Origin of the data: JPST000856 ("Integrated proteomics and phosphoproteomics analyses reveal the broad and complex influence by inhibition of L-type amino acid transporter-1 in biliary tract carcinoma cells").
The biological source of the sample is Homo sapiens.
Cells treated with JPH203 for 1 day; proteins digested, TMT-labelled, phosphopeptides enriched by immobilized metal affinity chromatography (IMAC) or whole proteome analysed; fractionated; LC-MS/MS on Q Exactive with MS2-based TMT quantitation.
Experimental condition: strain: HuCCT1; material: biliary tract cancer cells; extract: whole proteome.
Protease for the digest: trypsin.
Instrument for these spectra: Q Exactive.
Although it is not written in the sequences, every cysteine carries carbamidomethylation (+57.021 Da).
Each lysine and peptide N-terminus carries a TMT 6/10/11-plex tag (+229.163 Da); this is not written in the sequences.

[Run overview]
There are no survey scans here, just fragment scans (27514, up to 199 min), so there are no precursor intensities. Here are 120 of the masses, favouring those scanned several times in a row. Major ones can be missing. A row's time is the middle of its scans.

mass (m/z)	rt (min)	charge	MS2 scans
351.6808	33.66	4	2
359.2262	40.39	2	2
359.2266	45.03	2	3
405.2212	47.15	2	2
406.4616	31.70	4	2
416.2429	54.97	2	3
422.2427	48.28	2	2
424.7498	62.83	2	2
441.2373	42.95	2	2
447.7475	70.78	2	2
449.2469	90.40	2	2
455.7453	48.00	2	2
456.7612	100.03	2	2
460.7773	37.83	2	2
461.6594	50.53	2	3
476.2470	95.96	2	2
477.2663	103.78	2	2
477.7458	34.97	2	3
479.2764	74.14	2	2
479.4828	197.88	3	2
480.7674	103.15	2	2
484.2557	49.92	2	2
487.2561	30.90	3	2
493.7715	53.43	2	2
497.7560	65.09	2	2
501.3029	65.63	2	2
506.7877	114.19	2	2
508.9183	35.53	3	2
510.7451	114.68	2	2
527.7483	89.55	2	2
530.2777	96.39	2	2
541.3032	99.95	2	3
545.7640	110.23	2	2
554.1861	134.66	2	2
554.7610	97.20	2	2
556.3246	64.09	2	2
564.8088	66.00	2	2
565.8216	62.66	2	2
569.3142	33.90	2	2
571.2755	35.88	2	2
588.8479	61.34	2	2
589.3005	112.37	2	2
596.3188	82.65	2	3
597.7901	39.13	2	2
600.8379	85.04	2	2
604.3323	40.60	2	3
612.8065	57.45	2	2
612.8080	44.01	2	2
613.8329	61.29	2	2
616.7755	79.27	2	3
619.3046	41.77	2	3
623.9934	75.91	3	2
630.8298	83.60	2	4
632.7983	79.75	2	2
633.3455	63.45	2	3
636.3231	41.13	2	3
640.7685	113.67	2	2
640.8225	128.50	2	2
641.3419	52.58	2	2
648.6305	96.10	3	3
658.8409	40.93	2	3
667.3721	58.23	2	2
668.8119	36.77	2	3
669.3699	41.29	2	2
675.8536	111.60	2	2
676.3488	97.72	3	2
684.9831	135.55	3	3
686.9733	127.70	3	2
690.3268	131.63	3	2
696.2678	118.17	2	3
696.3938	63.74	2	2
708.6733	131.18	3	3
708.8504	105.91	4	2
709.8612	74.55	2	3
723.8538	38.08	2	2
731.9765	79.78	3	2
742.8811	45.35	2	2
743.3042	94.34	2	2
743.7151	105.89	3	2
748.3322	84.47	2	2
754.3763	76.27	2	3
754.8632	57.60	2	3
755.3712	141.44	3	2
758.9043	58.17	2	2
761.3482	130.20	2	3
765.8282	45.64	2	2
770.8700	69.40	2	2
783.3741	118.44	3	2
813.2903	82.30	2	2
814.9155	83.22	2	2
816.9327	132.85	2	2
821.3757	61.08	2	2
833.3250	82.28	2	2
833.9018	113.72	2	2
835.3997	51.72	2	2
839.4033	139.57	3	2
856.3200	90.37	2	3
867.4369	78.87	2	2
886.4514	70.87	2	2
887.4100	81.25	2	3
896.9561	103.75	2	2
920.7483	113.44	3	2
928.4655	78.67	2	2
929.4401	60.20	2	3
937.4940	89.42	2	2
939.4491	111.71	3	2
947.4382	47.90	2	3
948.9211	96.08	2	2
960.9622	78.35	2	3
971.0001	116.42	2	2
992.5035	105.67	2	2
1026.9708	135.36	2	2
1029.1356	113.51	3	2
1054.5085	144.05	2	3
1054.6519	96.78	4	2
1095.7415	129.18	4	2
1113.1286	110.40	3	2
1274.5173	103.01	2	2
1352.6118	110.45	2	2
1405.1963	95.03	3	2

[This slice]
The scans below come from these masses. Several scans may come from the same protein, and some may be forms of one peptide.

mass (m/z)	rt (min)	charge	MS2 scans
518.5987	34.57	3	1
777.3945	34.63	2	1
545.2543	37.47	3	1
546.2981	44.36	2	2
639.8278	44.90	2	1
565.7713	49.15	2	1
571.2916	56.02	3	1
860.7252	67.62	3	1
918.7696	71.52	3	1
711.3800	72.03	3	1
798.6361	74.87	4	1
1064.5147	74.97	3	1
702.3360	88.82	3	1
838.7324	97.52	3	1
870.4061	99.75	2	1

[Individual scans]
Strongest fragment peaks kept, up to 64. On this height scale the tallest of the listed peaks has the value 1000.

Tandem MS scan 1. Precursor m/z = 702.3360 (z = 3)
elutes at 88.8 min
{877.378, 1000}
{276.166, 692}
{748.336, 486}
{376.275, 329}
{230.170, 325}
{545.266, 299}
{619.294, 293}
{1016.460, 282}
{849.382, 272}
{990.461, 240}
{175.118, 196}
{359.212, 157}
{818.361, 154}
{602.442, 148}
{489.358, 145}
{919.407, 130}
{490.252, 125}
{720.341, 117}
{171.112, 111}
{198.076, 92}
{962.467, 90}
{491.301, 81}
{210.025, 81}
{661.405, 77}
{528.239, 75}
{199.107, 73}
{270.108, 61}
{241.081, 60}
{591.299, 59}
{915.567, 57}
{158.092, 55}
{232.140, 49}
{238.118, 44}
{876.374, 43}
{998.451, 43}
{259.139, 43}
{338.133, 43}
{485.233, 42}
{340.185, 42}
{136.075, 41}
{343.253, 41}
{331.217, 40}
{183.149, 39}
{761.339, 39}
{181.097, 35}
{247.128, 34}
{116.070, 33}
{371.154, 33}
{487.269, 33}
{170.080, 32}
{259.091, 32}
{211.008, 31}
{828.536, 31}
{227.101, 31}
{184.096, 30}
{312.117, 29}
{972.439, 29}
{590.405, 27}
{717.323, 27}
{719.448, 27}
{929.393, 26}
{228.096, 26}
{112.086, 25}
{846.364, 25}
Top hit: EMEEELVPTGSEPGDTR (confidence 0.99)
From: 182 kDa tankyrase-1-binding protein (TNKS1BP1, Q9C0C2)
What each peak is: immonium R-NH3 = 112.086 | y(1)-NH3 = 158.092 | int PT-CO = 171.112 | y(1) = 175.118 | int PT-H2O = 181.097 | int PT = 199.107 | int EP = 227.101 | intact tag = 230.170 | int EE-H2O = 241.081 | int EE = 259.091 | y(2)-NH3 = 259.139 | int PGD = 270.108 | y(2) = 276.166 | a(1) = 331.217 | b(1) = 359.212 | int GSEP = 371.154 | b(2) = 490.252 | y(5)-NH3 = 528.239 | y(5) = 545.266 | a(3) = 591.299 | b(3) = 619.294 | a(4) = 720.341 | b(4) = 748.336 | y(7) = 761.339 | y(8) = 818.361 | a(5) = 849.382 | b(5) = 877.378 | y(9) = 919.407 | a(6) = 962.467 | b(6) = 990.461 | y(10)-H2O = 998.451 | y(10) = 1016.460

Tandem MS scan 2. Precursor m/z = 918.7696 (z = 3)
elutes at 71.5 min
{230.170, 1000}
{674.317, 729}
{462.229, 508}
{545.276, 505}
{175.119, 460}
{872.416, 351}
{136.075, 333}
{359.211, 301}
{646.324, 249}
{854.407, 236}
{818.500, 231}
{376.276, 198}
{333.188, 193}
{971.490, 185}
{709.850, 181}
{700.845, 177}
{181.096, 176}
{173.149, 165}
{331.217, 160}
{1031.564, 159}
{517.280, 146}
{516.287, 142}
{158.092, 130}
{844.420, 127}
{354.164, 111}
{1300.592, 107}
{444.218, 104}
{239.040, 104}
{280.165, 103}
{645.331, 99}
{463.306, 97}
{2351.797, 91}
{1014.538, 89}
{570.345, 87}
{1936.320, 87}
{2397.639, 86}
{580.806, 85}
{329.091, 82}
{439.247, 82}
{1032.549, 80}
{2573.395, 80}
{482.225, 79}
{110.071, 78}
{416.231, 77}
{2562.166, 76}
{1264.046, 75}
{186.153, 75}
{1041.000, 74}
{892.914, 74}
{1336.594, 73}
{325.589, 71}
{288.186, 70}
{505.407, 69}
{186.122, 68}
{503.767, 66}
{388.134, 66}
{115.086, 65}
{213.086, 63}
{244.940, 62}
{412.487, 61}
Top hit: EGEEPTVYSDEEEPKDESAR (confidence 0.99)
From: Membrane-associated progesterone receptor component 1 (PGRMC1, O00264)
What each peak is: immonium Y = 136.075 | y(1)-NH3 = 158.092 | y(1) = 175.119 | intact tag = 230.170 | a(1) = 331.217 | y(3) = 333.188 | b(1) = 359.211 | int EEE = 388.134 | b(2) = 416.231 | y(4)-H2O = 444.218 | y(4) = 462.229 | y(7)^2 = 516.287 | a(3) = 517.280 | b(3) = 545.276 | int PKD = 570.345 | y(8)^2 = 580.806 | y(9)^2 = 645.331 | a(4) = 646.324 | b(4) = 674.317 | y(10)-H2O^2 = 700.845 | y(10)^2 = 709.850 | a(6) = 844.420 | b(6)-H2O = 854.407 | b(6) = 872.416 | b(7) = 971.490 | y(7)-NH3 = 1014.538 | y(7) = 1031.564 | y(16)^2 = 1041.000 | b(10) = 1336.594 | b(19)-H2O = 2562.166

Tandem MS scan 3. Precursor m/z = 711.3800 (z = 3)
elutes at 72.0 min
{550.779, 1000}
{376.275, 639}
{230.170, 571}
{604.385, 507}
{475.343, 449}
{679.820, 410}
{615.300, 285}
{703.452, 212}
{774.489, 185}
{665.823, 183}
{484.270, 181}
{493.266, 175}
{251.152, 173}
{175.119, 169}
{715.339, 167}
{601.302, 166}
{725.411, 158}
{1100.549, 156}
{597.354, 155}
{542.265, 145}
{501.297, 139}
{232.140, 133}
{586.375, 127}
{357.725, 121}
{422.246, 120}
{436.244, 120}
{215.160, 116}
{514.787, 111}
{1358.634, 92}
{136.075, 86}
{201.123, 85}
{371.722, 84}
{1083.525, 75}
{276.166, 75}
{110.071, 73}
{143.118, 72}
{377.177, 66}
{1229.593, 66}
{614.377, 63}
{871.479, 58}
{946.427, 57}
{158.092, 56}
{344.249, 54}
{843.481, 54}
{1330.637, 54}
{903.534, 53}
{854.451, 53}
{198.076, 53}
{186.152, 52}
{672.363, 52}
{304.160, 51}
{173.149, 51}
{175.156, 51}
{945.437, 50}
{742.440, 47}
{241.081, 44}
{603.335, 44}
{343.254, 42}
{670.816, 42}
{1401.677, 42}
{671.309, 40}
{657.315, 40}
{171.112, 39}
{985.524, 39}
Top hit: RDIQENDEEAVQ(deam)VK (confidence 0.99)
From: 26S proteasome non-ATPase regulatory subunit 11 (PSMD11, O00231)
What each peak is: int AV-CO = 143.118 | int AV = 171.112 | intact tag = 230.170 | b(2)^2 = 251.152 | b(4)^2 = 371.722 | y(1) = 376.275 | b(5)^2 = 436.244 | y(2) = 475.343 | b(2)-NH3 = 484.270 | b(6)^2 = 493.266 | b(2) = 501.297 | b(7)-NH3^2 = 542.265 | b(7)^2 = 550.779 | y(3)-H2O = 586.375 | b(3)-NH3 = 597.354 | y(3) = 604.385 | b(3) = 614.377 | b(8)^2 = 615.300 | b(9)-H2O^2 = 670.816 | b(9)-NH3^2 = 671.309 | b(9)^2 = 679.820 | y(4) = 703.452 | b(10)^2 = 715.339 | b(4)-NH3 = 725.411 | b(4) = 742.440 | y(5) = 774.489 | a(5) = 843.481 | b(5)-NH3 = 854.451 | b(5) = 871.479 | y(6) = 903.534 | b(6) = 985.524 | b(7)-NH3 = 1083.525 | b(7) = 1100.549 | b(8) = 1229.593 | a(9) = 1330.637 | b(9) = 1358.634

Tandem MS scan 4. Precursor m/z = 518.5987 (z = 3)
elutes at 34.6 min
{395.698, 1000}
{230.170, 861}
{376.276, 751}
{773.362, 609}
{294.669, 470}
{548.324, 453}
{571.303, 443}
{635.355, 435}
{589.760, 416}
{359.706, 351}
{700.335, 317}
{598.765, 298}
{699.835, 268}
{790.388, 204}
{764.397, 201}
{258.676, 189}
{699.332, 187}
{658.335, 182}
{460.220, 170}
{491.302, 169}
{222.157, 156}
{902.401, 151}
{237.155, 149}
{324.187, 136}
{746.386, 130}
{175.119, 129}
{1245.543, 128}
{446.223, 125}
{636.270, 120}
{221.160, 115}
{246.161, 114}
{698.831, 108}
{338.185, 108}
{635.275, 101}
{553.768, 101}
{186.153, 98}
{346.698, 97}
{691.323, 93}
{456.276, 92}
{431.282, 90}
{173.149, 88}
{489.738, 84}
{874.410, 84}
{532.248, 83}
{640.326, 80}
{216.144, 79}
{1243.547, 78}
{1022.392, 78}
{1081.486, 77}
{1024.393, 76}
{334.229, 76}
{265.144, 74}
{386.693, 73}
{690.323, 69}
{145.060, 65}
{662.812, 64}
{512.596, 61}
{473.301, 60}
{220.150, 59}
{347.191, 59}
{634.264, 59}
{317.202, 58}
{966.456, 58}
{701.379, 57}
Top hit: SRDSDESGDK (confidence 0.99)
From: Torsin-1A-interacting protein 1 (TOR1AIP1, Q5JTV8)
What each peak is: int SG = 145.060 | intact tag = 230.170 | b(2)^2 = 237.155 | b(3)^2 = 294.669 | b(1) = 317.202 | b(4)^2 = 338.185 | y(1) = 376.276 | b(5)-H2O^2 = 386.693 | b(5)^2 = 395.698 | b(2)-NH3 = 456.276 | b(6)^2 = 460.220 | b(2) = 473.301 | y(2) = 491.302 | precursor-H2O^3 = 512.596 | b(8)^2 = 532.248 | y(3) = 548.324 | b(3)-NH3 = 571.303 | b(9)^2 = 589.760 | y(4) = 635.355 | b(4)-NH3 = 658.335 | y(5)-H2O = 746.386 | y(5) = 764.397 | b(5)-NH3 = 773.362 | b(5) = 790.388 | b(6)-NH3 = 902.401 | y(7) = 966.456 | y(8) = 1081.486

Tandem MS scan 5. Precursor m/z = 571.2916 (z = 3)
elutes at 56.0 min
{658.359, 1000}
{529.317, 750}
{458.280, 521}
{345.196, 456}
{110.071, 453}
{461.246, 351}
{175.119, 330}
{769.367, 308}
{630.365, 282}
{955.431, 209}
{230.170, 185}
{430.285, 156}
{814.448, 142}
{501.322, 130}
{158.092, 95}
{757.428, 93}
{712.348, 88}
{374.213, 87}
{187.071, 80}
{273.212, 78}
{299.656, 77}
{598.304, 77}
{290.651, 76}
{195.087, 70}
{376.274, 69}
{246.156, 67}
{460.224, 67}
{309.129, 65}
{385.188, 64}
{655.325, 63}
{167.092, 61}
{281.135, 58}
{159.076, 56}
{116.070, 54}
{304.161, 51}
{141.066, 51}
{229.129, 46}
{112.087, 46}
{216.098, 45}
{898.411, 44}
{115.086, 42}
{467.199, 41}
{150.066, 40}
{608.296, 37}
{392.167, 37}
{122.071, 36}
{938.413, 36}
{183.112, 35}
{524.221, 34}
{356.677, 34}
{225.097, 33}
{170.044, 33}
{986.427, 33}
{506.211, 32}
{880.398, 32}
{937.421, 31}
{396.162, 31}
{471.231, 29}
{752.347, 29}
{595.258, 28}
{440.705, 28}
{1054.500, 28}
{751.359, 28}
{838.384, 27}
Top hit: DLAEVGEGGGHSQAR (confidence 0.99)
From: 182 kDa tankyrase-1-binding protein (TNKS1BP1, Q9C0C2)
What each peak is: immonium H = 110.071 | immonium R-NH3 = 112.087 | y(1)-NH3 = 158.092 | int GE-CO = 159.076 | int GH-CO = 167.092 | y(1) = 175.119 | int GE = 187.071 | int GH = 195.087 | int SQ = 216.098 | int HS = 225.097 | y(2)-NH3 = 229.129 | intact tag = 230.170 | y(2) = 246.156 | y(5)-H2O^2 = 290.651 | y(5)^2 = 299.656 | int GGGH = 309.129 | b(1) = 345.196 | y(7)^2 = 356.677 | y(3) = 374.213 | y(8)^2 = 385.188 | a(2) = 430.285 | y(9)-H2O^2 = 440.705 | b(2) = 458.280 | y(4) = 461.246 | a(3) = 501.322 | b(3) = 529.317 | y(5) = 598.304 | a(4) = 630.365 | y(6) = 655.325 | b(4) = 658.359 | y(7) = 712.348 | y(8)-H2O = 751.359 | y(8)-NH3 = 752.347 | b(5) = 757.428 | y(8) = 769.367 | b(6) = 814.448 | y(9)-H2O = 880.398 | y(9) = 898.411 | y(10)-H2O = 937.421 | y(10)-NH3 = 938.413 | y(10) = 955.431 | y(11) = 1054.500

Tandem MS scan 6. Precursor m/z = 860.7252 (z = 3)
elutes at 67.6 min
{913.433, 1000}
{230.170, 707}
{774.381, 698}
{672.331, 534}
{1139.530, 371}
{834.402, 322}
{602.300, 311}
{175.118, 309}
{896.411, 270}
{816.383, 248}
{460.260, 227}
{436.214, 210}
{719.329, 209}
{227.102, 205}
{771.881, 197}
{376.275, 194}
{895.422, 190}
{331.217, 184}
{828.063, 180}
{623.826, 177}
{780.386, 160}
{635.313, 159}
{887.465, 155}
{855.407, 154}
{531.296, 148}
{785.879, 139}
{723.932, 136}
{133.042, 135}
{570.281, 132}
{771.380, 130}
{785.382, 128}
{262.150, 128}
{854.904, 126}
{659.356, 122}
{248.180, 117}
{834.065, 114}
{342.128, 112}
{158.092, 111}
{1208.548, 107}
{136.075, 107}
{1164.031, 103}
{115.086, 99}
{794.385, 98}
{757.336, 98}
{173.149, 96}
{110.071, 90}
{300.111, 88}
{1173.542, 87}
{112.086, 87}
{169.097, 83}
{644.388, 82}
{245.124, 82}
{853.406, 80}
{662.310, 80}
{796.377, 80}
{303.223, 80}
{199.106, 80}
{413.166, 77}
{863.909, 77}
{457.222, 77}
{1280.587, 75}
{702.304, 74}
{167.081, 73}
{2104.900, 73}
Top hit: TEAQDLCRAS(ph)PEPPGPESSSR (confidence 0.99)
From: 182 kDa tankyrase-1-binding protein (TNKS1BP1, Q9C0C2)
What each peak is: immonium R-NH3 = 112.086 | immonium C(cam) = 133.042 | y(1)-NH3 = 158.092 | y(1) = 175.118 | int PE-CO = 199.106 | int PE = 227.102 | intact tag = 230.170 | y(2)-NH3 = 245.124 | y(2) = 262.150 | a(1) = 303.223 | b(1) = 331.217 | y(4) = 436.214 | y(9)^2 = 457.222 | b(2) = 460.260 | b(3) = 531.296 | b(8)^2 = 602.300 | b(4) = 659.356 | y(6) = 662.310 | b(10)-H3PO4^2 = 672.331 | y(7)-NH3 = 702.304 | y(7) = 719.329 | b(5) = 774.381 | b(12)-H3PO4^2 = 785.382 | b(12)-H3PO4^2 M+1 = 785.879 | y(8) = 816.383 | precursor-H3PO4^3 = 828.063 | y(16)-H3PO4^2 = 854.904 | y(16)-H3PO4^2 M+1 = 855.407 | b(6) = 887.465 | y(9)-H2O = 895.422 | y(9)-NH3 = 896.411 | y(9) = 913.433 | y(11) = 1139.530 | y(12)-H3PO4 = 1208.548

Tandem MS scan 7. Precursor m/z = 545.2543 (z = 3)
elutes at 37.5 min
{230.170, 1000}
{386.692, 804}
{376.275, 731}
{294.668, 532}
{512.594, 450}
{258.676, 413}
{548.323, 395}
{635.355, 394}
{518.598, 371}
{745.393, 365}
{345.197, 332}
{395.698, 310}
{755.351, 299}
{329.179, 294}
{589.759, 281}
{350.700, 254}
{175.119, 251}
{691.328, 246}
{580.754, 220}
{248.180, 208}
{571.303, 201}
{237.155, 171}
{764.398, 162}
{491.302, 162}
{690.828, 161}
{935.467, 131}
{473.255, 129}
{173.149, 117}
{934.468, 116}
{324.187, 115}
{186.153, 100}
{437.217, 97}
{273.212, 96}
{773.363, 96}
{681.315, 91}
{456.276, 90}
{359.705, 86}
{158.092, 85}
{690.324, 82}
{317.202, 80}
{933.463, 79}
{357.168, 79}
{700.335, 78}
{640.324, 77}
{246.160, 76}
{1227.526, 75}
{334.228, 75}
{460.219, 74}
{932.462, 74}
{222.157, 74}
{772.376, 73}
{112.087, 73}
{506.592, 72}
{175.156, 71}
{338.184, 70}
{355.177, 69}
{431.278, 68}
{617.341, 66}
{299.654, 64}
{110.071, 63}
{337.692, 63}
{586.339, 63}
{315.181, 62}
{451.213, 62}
Against scan 4, this peptide measures about 79.97 Da heavier. The peaks in common include scan 4's b(1), b(2)^2, b(3)^2, y(1), y(2), y(3), y(4) and y(5).
Top hit: SRDS(ph)DESGDK (confidence 0.99)
From: Torsin-1A-interacting protein 1 (TOR1AIP1, Q5JTV8)
What each peak is: immonium R-NH3 = 112.087 | intact tag = 230.170 | b(2)^2 = 237.155 | b(3)^2 = 294.668 | b(1) = 317.202 | b(4)-H3PO4^2 = 329.179 | y(1) = 376.275 | b(5)-H3PO4^2 = 386.692 | b(6)-H3PO4^2 = 451.213 | b(2)-NH3 = 456.276 | y(2) = 491.302 | precursor-H3PO4^3 = 512.594 | y(3) = 548.323 | b(3)-NH3 = 571.303 | b(9)-H3PO4^2 = 580.754 | y(4)-H2O = 617.341 | y(4) = 635.355 | y(5) = 764.398 | b(5)-H3PO4 = 772.376

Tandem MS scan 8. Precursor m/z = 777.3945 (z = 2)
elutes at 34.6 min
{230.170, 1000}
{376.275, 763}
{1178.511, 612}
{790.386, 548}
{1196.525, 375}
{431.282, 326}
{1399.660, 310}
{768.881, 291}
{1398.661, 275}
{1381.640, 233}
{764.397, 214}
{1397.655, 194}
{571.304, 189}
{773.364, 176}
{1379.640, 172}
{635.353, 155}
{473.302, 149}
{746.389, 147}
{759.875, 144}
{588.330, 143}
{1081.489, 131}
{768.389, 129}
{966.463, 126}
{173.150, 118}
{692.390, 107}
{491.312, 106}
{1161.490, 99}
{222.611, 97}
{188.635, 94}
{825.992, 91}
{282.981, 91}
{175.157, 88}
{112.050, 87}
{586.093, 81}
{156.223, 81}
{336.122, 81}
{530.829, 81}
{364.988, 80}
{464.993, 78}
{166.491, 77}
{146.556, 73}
The same neutral mass as scan 4, in a different charge state and at about the same time. Shared peaks include scan 4's b(2), b(5), y(1), y(4), y(5), y(7) and y(8).
Top hit: SRDSDESGDK (confidence 0.99)
From: Torsin-1A-interacting protein 1 (TOR1AIP1, Q5JTV8)
What each peak is: intact tag = 230.170 | y(1) = 376.275 | b(2) = 473.302 | b(3)-NH3 = 571.304 | b(3) = 588.330 | y(4) = 635.353 | y(5)-H2O = 746.389 | y(5) = 764.397 | precursor-H2O^2 = 768.389 | precursor-NH3^2 = 768.881 | b(5)-NH3 = 773.364 | b(5) = 790.386 | y(7) = 966.463 | y(8) = 1081.489 | b(9)-NH3 = 1161.490 | b(9) = 1178.511

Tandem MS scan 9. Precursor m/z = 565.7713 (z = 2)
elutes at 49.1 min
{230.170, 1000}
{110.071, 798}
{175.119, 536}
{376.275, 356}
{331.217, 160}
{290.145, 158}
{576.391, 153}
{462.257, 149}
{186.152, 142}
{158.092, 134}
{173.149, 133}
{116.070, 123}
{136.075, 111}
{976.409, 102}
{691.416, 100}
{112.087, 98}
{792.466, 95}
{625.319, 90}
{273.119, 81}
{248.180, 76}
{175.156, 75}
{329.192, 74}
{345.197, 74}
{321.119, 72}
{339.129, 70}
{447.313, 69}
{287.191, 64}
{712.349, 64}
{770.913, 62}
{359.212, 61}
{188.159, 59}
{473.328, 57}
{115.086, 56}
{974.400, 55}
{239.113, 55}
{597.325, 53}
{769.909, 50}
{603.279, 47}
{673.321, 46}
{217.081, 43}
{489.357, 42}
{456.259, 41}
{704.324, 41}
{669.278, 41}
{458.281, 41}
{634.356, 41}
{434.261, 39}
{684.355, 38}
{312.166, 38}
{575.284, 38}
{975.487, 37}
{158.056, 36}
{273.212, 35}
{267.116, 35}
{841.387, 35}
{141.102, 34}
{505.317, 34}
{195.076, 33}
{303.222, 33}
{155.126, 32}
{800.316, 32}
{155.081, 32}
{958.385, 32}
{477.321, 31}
Top hit: TMYSQ(deam)DR (confidence 0.99)
From: Small ribosomal subunit protein mS22 (MRPS22, P82650)
What each peak is: immonium R-NH3 = 112.087 | immonium Y = 136.075 | y(1)-NH3 = 158.092 | y(1) = 175.119 | intact tag = 230.170 | y(2)-NH3 = 273.119 | y(2) = 290.145 | a(1) = 303.222 | b(1) = 331.217 | a(2) = 434.261 | b(2) = 462.257 | a(3) = 597.325 | b(3) = 625.319 | y(5) = 669.278 | a(4) = 684.355 | b(4) = 712.349 | y(6) = 800.316 | b(5) = 841.387

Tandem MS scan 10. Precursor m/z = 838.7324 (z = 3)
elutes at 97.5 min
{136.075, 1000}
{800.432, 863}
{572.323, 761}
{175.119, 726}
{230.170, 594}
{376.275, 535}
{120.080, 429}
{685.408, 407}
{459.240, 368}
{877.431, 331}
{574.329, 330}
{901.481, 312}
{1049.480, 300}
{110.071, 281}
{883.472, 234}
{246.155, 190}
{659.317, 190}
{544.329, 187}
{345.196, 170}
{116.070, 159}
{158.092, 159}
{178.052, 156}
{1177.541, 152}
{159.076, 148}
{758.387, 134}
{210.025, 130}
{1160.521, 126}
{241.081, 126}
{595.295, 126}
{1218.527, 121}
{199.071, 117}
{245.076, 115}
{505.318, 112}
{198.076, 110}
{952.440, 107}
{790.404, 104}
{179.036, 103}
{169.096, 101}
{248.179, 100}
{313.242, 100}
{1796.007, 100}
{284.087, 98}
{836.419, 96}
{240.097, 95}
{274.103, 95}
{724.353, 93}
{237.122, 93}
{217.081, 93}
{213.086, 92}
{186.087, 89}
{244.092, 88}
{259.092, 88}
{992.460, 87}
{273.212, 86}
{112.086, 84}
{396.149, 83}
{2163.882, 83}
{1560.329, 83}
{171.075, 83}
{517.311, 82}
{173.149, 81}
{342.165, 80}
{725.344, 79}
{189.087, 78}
Top hit: DNLLDTYSADQGDSSEGGTLAR (confidence 0.99)
From: Sulfhydryl oxidase 2 (QSOX2, Q6ZRP7)
What each peak is: immonium R-NH3 = 112.086 | immonium Y = 136.075 | y(1)-NH3 = 158.092 | int SA = 159.076 | y(1) = 175.119 | int QG = 186.087 | int DT-CO = 189.087 | int DT-H2O = 199.071 | int DT = 217.081 | intact tag = 230.170 | int DQ = 244.092 | y(2) = 246.155 | int SAD = 274.103 | b(1) = 345.196 | b(2) = 459.240 | y(5) = 517.311 | a(3) = 544.329 | b(3) = 572.323 | y(6) = 574.329 | b(4) = 685.408 | y(8) = 790.404 | b(5) = 800.432 | y(9) = 877.431 | b(6)-H2O = 883.472 | b(6) = 901.481 | y(10) = 992.460 | y(11) = 1049.480 | y(12)-NH3 = 1160.521 | y(12) = 1177.541

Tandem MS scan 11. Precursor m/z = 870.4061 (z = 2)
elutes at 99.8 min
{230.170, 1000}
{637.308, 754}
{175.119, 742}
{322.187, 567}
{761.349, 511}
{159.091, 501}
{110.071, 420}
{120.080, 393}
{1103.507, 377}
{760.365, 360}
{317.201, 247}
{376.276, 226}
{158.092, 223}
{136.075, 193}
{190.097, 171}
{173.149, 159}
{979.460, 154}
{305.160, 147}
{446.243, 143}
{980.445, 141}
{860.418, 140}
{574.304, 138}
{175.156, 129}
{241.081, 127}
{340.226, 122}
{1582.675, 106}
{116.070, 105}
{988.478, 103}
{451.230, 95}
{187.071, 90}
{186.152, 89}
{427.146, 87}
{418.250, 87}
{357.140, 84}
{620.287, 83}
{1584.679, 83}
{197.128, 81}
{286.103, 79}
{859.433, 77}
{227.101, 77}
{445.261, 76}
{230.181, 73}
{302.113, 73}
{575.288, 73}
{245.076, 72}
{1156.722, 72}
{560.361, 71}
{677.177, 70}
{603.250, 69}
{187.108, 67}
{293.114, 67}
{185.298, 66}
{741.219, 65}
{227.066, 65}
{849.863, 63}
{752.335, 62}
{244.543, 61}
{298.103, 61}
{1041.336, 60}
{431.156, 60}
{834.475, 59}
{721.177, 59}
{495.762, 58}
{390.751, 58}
Top hit: SQ(deam)EADVQDWEFR (confidence 0.50); else SQEADVQ(deam)DWEFR (confidence 0.40)
From: 182 kDa tankyrase-1-binding protein (TNKS1BP1, Q9C0C2)
What each peak is, assuming the first: immonium F = 120.080 | y(1)-NH3 = 158.092 | immonium W = 159.091 | y(1) = 175.119 | int AD = 187.071 | intact tag = 230.170 | int DW = 302.113 | y(2)-NH3 = 305.160 | b(1) = 317.201 | y(2) = 322.187 | a(2) = 418.250 | int DWE = 431.156 | b(2) = 446.243 | y(3) = 451.230 | b(3) = 575.288 | y(4)-NH3 = 620.287 | y(4) = 637.308 | y(5) = 752.335 | b(5) = 761.349 | b(6) = 860.418 | y(7) = 979.460 | b(7) = 988.478 | b(8) = 1103.507

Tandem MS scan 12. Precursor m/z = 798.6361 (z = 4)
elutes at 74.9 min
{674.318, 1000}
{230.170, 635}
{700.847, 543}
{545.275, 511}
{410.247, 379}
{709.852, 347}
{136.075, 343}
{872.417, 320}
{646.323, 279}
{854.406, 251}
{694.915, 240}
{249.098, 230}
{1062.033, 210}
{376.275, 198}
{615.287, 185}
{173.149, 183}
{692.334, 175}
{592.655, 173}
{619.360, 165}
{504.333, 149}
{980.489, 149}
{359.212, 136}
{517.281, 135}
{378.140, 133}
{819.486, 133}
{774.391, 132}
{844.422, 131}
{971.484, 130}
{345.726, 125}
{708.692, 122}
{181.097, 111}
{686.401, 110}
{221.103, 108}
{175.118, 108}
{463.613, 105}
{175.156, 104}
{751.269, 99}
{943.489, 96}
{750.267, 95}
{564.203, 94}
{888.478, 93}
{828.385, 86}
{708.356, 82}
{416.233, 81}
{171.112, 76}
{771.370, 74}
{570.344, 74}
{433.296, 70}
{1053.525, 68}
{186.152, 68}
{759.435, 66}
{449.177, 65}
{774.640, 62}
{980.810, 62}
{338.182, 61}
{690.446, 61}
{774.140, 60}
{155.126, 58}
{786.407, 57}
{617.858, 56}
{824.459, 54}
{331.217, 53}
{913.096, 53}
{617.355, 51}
Against scan 2, this peptide measures about 437.23 Da heavier. The peaks in common include that scan's b(1), b(2), b(3), b(4), b(6) and b(7).
Top hit: EGEEPTVYS(ph)DEEEPKDESARK (confidence 0.95)
From: Membrane-associated progesterone receptor component 1 (PGRMC1, O00264)
What each peak is: immonium Y = 136.075 | intact tag = 230.170 | a(1) = 331.217 | y(4)^2 = 345.726 | b(1) = 359.212 | y(1) = 376.275 | y(5)^2 = 410.247 | b(2) = 416.233 | y(8)^3 = 463.613 | a(3) = 517.281 | b(3) = 545.275 | int PKD = 570.344 | y(11)^3 = 592.655 | a(4) = 646.323 | b(4) = 674.318 | y(8)-NH3^2 = 686.401 | y(4) = 690.446 | y(8)^2 = 694.915 | y(9)^2 = 759.435 | b(5) = 771.370 | precursor-H3PO4^4 = 774.140 | precursor-H3PO4^4 M+1 = 774.391 | precursor-H3PO4^4 M+2 = 774.640 | y(5) = 819.486 | a(6) = 844.422 | b(6)-H2O = 854.406 | b(6) = 872.417 | y(11)^2 = 888.478 | a(7) = 943.489 | b(7) = 971.484 | y(14)-H3PO4^2 = 1062.033

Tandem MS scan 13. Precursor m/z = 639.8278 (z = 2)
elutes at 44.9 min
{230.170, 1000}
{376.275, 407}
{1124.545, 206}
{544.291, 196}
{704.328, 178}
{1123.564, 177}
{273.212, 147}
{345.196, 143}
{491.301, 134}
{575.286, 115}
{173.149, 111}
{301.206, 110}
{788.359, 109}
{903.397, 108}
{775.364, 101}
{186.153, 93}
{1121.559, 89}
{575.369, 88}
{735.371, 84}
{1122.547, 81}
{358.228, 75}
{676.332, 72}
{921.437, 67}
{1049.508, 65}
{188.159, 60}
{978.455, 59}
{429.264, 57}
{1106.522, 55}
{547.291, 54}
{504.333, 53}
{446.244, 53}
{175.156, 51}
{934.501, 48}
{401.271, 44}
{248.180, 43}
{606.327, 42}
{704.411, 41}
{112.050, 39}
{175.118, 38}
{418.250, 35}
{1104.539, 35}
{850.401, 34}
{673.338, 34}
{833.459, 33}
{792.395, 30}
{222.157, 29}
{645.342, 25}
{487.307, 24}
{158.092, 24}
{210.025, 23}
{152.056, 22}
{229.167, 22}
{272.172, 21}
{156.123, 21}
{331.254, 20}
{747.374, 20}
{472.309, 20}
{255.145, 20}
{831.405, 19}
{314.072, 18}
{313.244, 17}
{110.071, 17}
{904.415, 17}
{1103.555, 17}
Top hit: AGADEDDK (confidence 0.90)
From: Bromodomain-containing protein 2 (BRD2, P25440)
What each peak is: intact tag = 230.170 | a(1) = 273.212 | b(1) = 301.206 | b(2) = 358.228 | y(1) = 376.275 | a(3) = 401.271 | b(3) = 429.264 | y(2) = 491.301 | b(4) = 544.291 | y(3) = 606.327 | a(5) = 645.342 | b(5) = 673.338 | y(4) = 735.371 | b(6) = 788.359 | y(5) = 850.401 | y(6)-NH3 = 904.415 | y(6) = 921.437 | y(7) = 978.455

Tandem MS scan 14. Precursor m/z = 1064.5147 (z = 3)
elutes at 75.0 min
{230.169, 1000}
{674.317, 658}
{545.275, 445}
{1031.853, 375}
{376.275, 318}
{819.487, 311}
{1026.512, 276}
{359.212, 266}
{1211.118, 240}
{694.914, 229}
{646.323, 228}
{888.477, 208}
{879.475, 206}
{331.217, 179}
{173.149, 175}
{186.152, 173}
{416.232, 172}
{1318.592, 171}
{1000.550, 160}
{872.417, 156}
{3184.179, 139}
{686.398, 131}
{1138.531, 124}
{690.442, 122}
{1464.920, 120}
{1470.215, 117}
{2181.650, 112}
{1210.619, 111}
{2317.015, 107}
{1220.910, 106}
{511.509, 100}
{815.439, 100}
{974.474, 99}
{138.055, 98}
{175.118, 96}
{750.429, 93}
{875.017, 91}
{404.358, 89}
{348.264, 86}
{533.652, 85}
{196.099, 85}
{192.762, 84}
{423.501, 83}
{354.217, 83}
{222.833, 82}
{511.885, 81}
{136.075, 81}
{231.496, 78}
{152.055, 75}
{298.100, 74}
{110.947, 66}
The same neutral mass as scan 12, in a different charge state and at about the same time. Recurring here: that scan's b(3), b(4), b(6), y(1), y(4), y(5), y(8)^2 and y(11)^2.
Top hit: EGEEPTVYS(ph)DEEEPKDESARK (confidence 0.95)
From: Membrane-associated progesterone receptor component 1 (PGRMC1, O00264)
What each peak is: immonium Y = 136.075 | intact tag = 230.169 | a(1) = 331.217 | b(1) = 359.212 | y(1) = 376.275 | b(2) = 416.232 | b(3) = 545.275 | a(4) = 646.323 | b(4) = 674.317 | y(8)-NH3^2 = 686.398 | y(4) = 690.442 | y(8)^2 = 694.914 | y(9)-H2O^2 = 750.429 | y(10)-NH3^2 = 815.439 | y(5) = 819.487 | b(6) = 872.417 | y(11)-H2O^2 = 879.475 | y(11)^2 = 888.477 | precursor-H3PO4^3 = 1031.853 | y(17)-H3PO4^2 = 1210.619 | y(17)-H3PO4^2 M+1 = 1211.118 | b(10)-H3PO4 = 1318.592

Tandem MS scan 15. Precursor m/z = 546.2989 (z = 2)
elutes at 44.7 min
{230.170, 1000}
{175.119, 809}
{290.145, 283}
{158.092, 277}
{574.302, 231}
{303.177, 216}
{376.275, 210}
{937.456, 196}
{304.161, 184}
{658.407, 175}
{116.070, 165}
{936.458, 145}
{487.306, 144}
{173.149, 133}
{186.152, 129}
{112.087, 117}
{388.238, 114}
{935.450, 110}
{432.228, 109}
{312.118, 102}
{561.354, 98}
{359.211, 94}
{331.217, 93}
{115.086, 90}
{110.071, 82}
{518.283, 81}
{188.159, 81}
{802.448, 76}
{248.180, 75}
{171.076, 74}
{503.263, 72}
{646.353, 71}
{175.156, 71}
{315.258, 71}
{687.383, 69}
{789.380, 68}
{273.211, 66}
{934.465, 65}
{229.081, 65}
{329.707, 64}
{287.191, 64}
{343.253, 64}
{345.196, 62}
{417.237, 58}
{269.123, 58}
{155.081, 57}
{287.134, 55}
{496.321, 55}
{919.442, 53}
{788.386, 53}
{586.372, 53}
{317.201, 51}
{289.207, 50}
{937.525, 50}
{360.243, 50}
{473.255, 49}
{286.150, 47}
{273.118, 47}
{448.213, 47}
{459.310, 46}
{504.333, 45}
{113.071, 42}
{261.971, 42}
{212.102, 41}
Top hit: SEISVGDR (confidence 0.55)
From: Spermatogenesis-associated protein 20 (SPATA20, Q8TB22), if the peptide is right
What each peak is: immonium R-NH3 = 112.087 | y(1)-NH3 = 158.092 | y(1) = 175.119 | intact tag = 230.170 | y(2)-NH3 = 273.118 | a(1) = 289.207 | y(2) = 290.145 | b(1) = 317.201 | b(4) = 646.353 | b(6) = 802.448

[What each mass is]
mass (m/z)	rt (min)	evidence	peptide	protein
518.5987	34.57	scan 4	SRDSDESGDK	TOR1AIP1
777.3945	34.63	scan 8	SRDSDESGDK	TOR1AIP1
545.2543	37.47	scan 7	SRDS(ph)DESGDK	TOR1AIP1
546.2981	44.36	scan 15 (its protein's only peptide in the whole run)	SEISVGDR (uncertain)	SPATA20, if the peptide is right (rests on one peptide)
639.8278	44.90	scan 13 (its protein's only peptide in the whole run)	AGADEDDK	BRD2 (rests on one peptide)
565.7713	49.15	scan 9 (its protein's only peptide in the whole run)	TMYSQ(deam)DR	MRPS22 (rests on one peptide)
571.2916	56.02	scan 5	DLAEVGEGGGHSQAR	TNKS1BP1
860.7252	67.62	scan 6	TEAQDLCRAS(ph)PEPPGPESSSR	TNKS1BP1
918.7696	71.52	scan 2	EGEEPTVYSDEEEPKDESAR	PGRMC1
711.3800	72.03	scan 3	RDIQENDEEAVQ(deam)VK	PSMD11
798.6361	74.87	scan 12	EGEEPTVYS(ph)DEEEPKDESARK	PGRMC1
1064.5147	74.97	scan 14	EGEEPTVYS(ph)DEEEPKDESARK	PGRMC1
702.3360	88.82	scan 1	EMEEELVPTGSEPGDTR	TNKS1BP1
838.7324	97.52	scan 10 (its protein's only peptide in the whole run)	DNLLDTYSADQGDSSEGGTLAR	QSOX2 (rests on one peptide)
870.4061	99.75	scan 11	SQ(deam)EADVQDWEFR (site uncertain)	TNKS1BP1

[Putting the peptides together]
- Scans 1, 5, 6 and 11: 4 peptides of 182 kDa tankyrase-1-binding protein (TNKS1BP1, Q9C0C2). These scans cover residues 19-35, 663-683, 836-847 and 1237-1251 of its 1729 residues.
- Scans 2, 12 and 14: 2 peptides of Membrane-associated progesterone receptor component 1 (PGRMC1, O00264). These scans cover residues 173-193 of its 195 residues.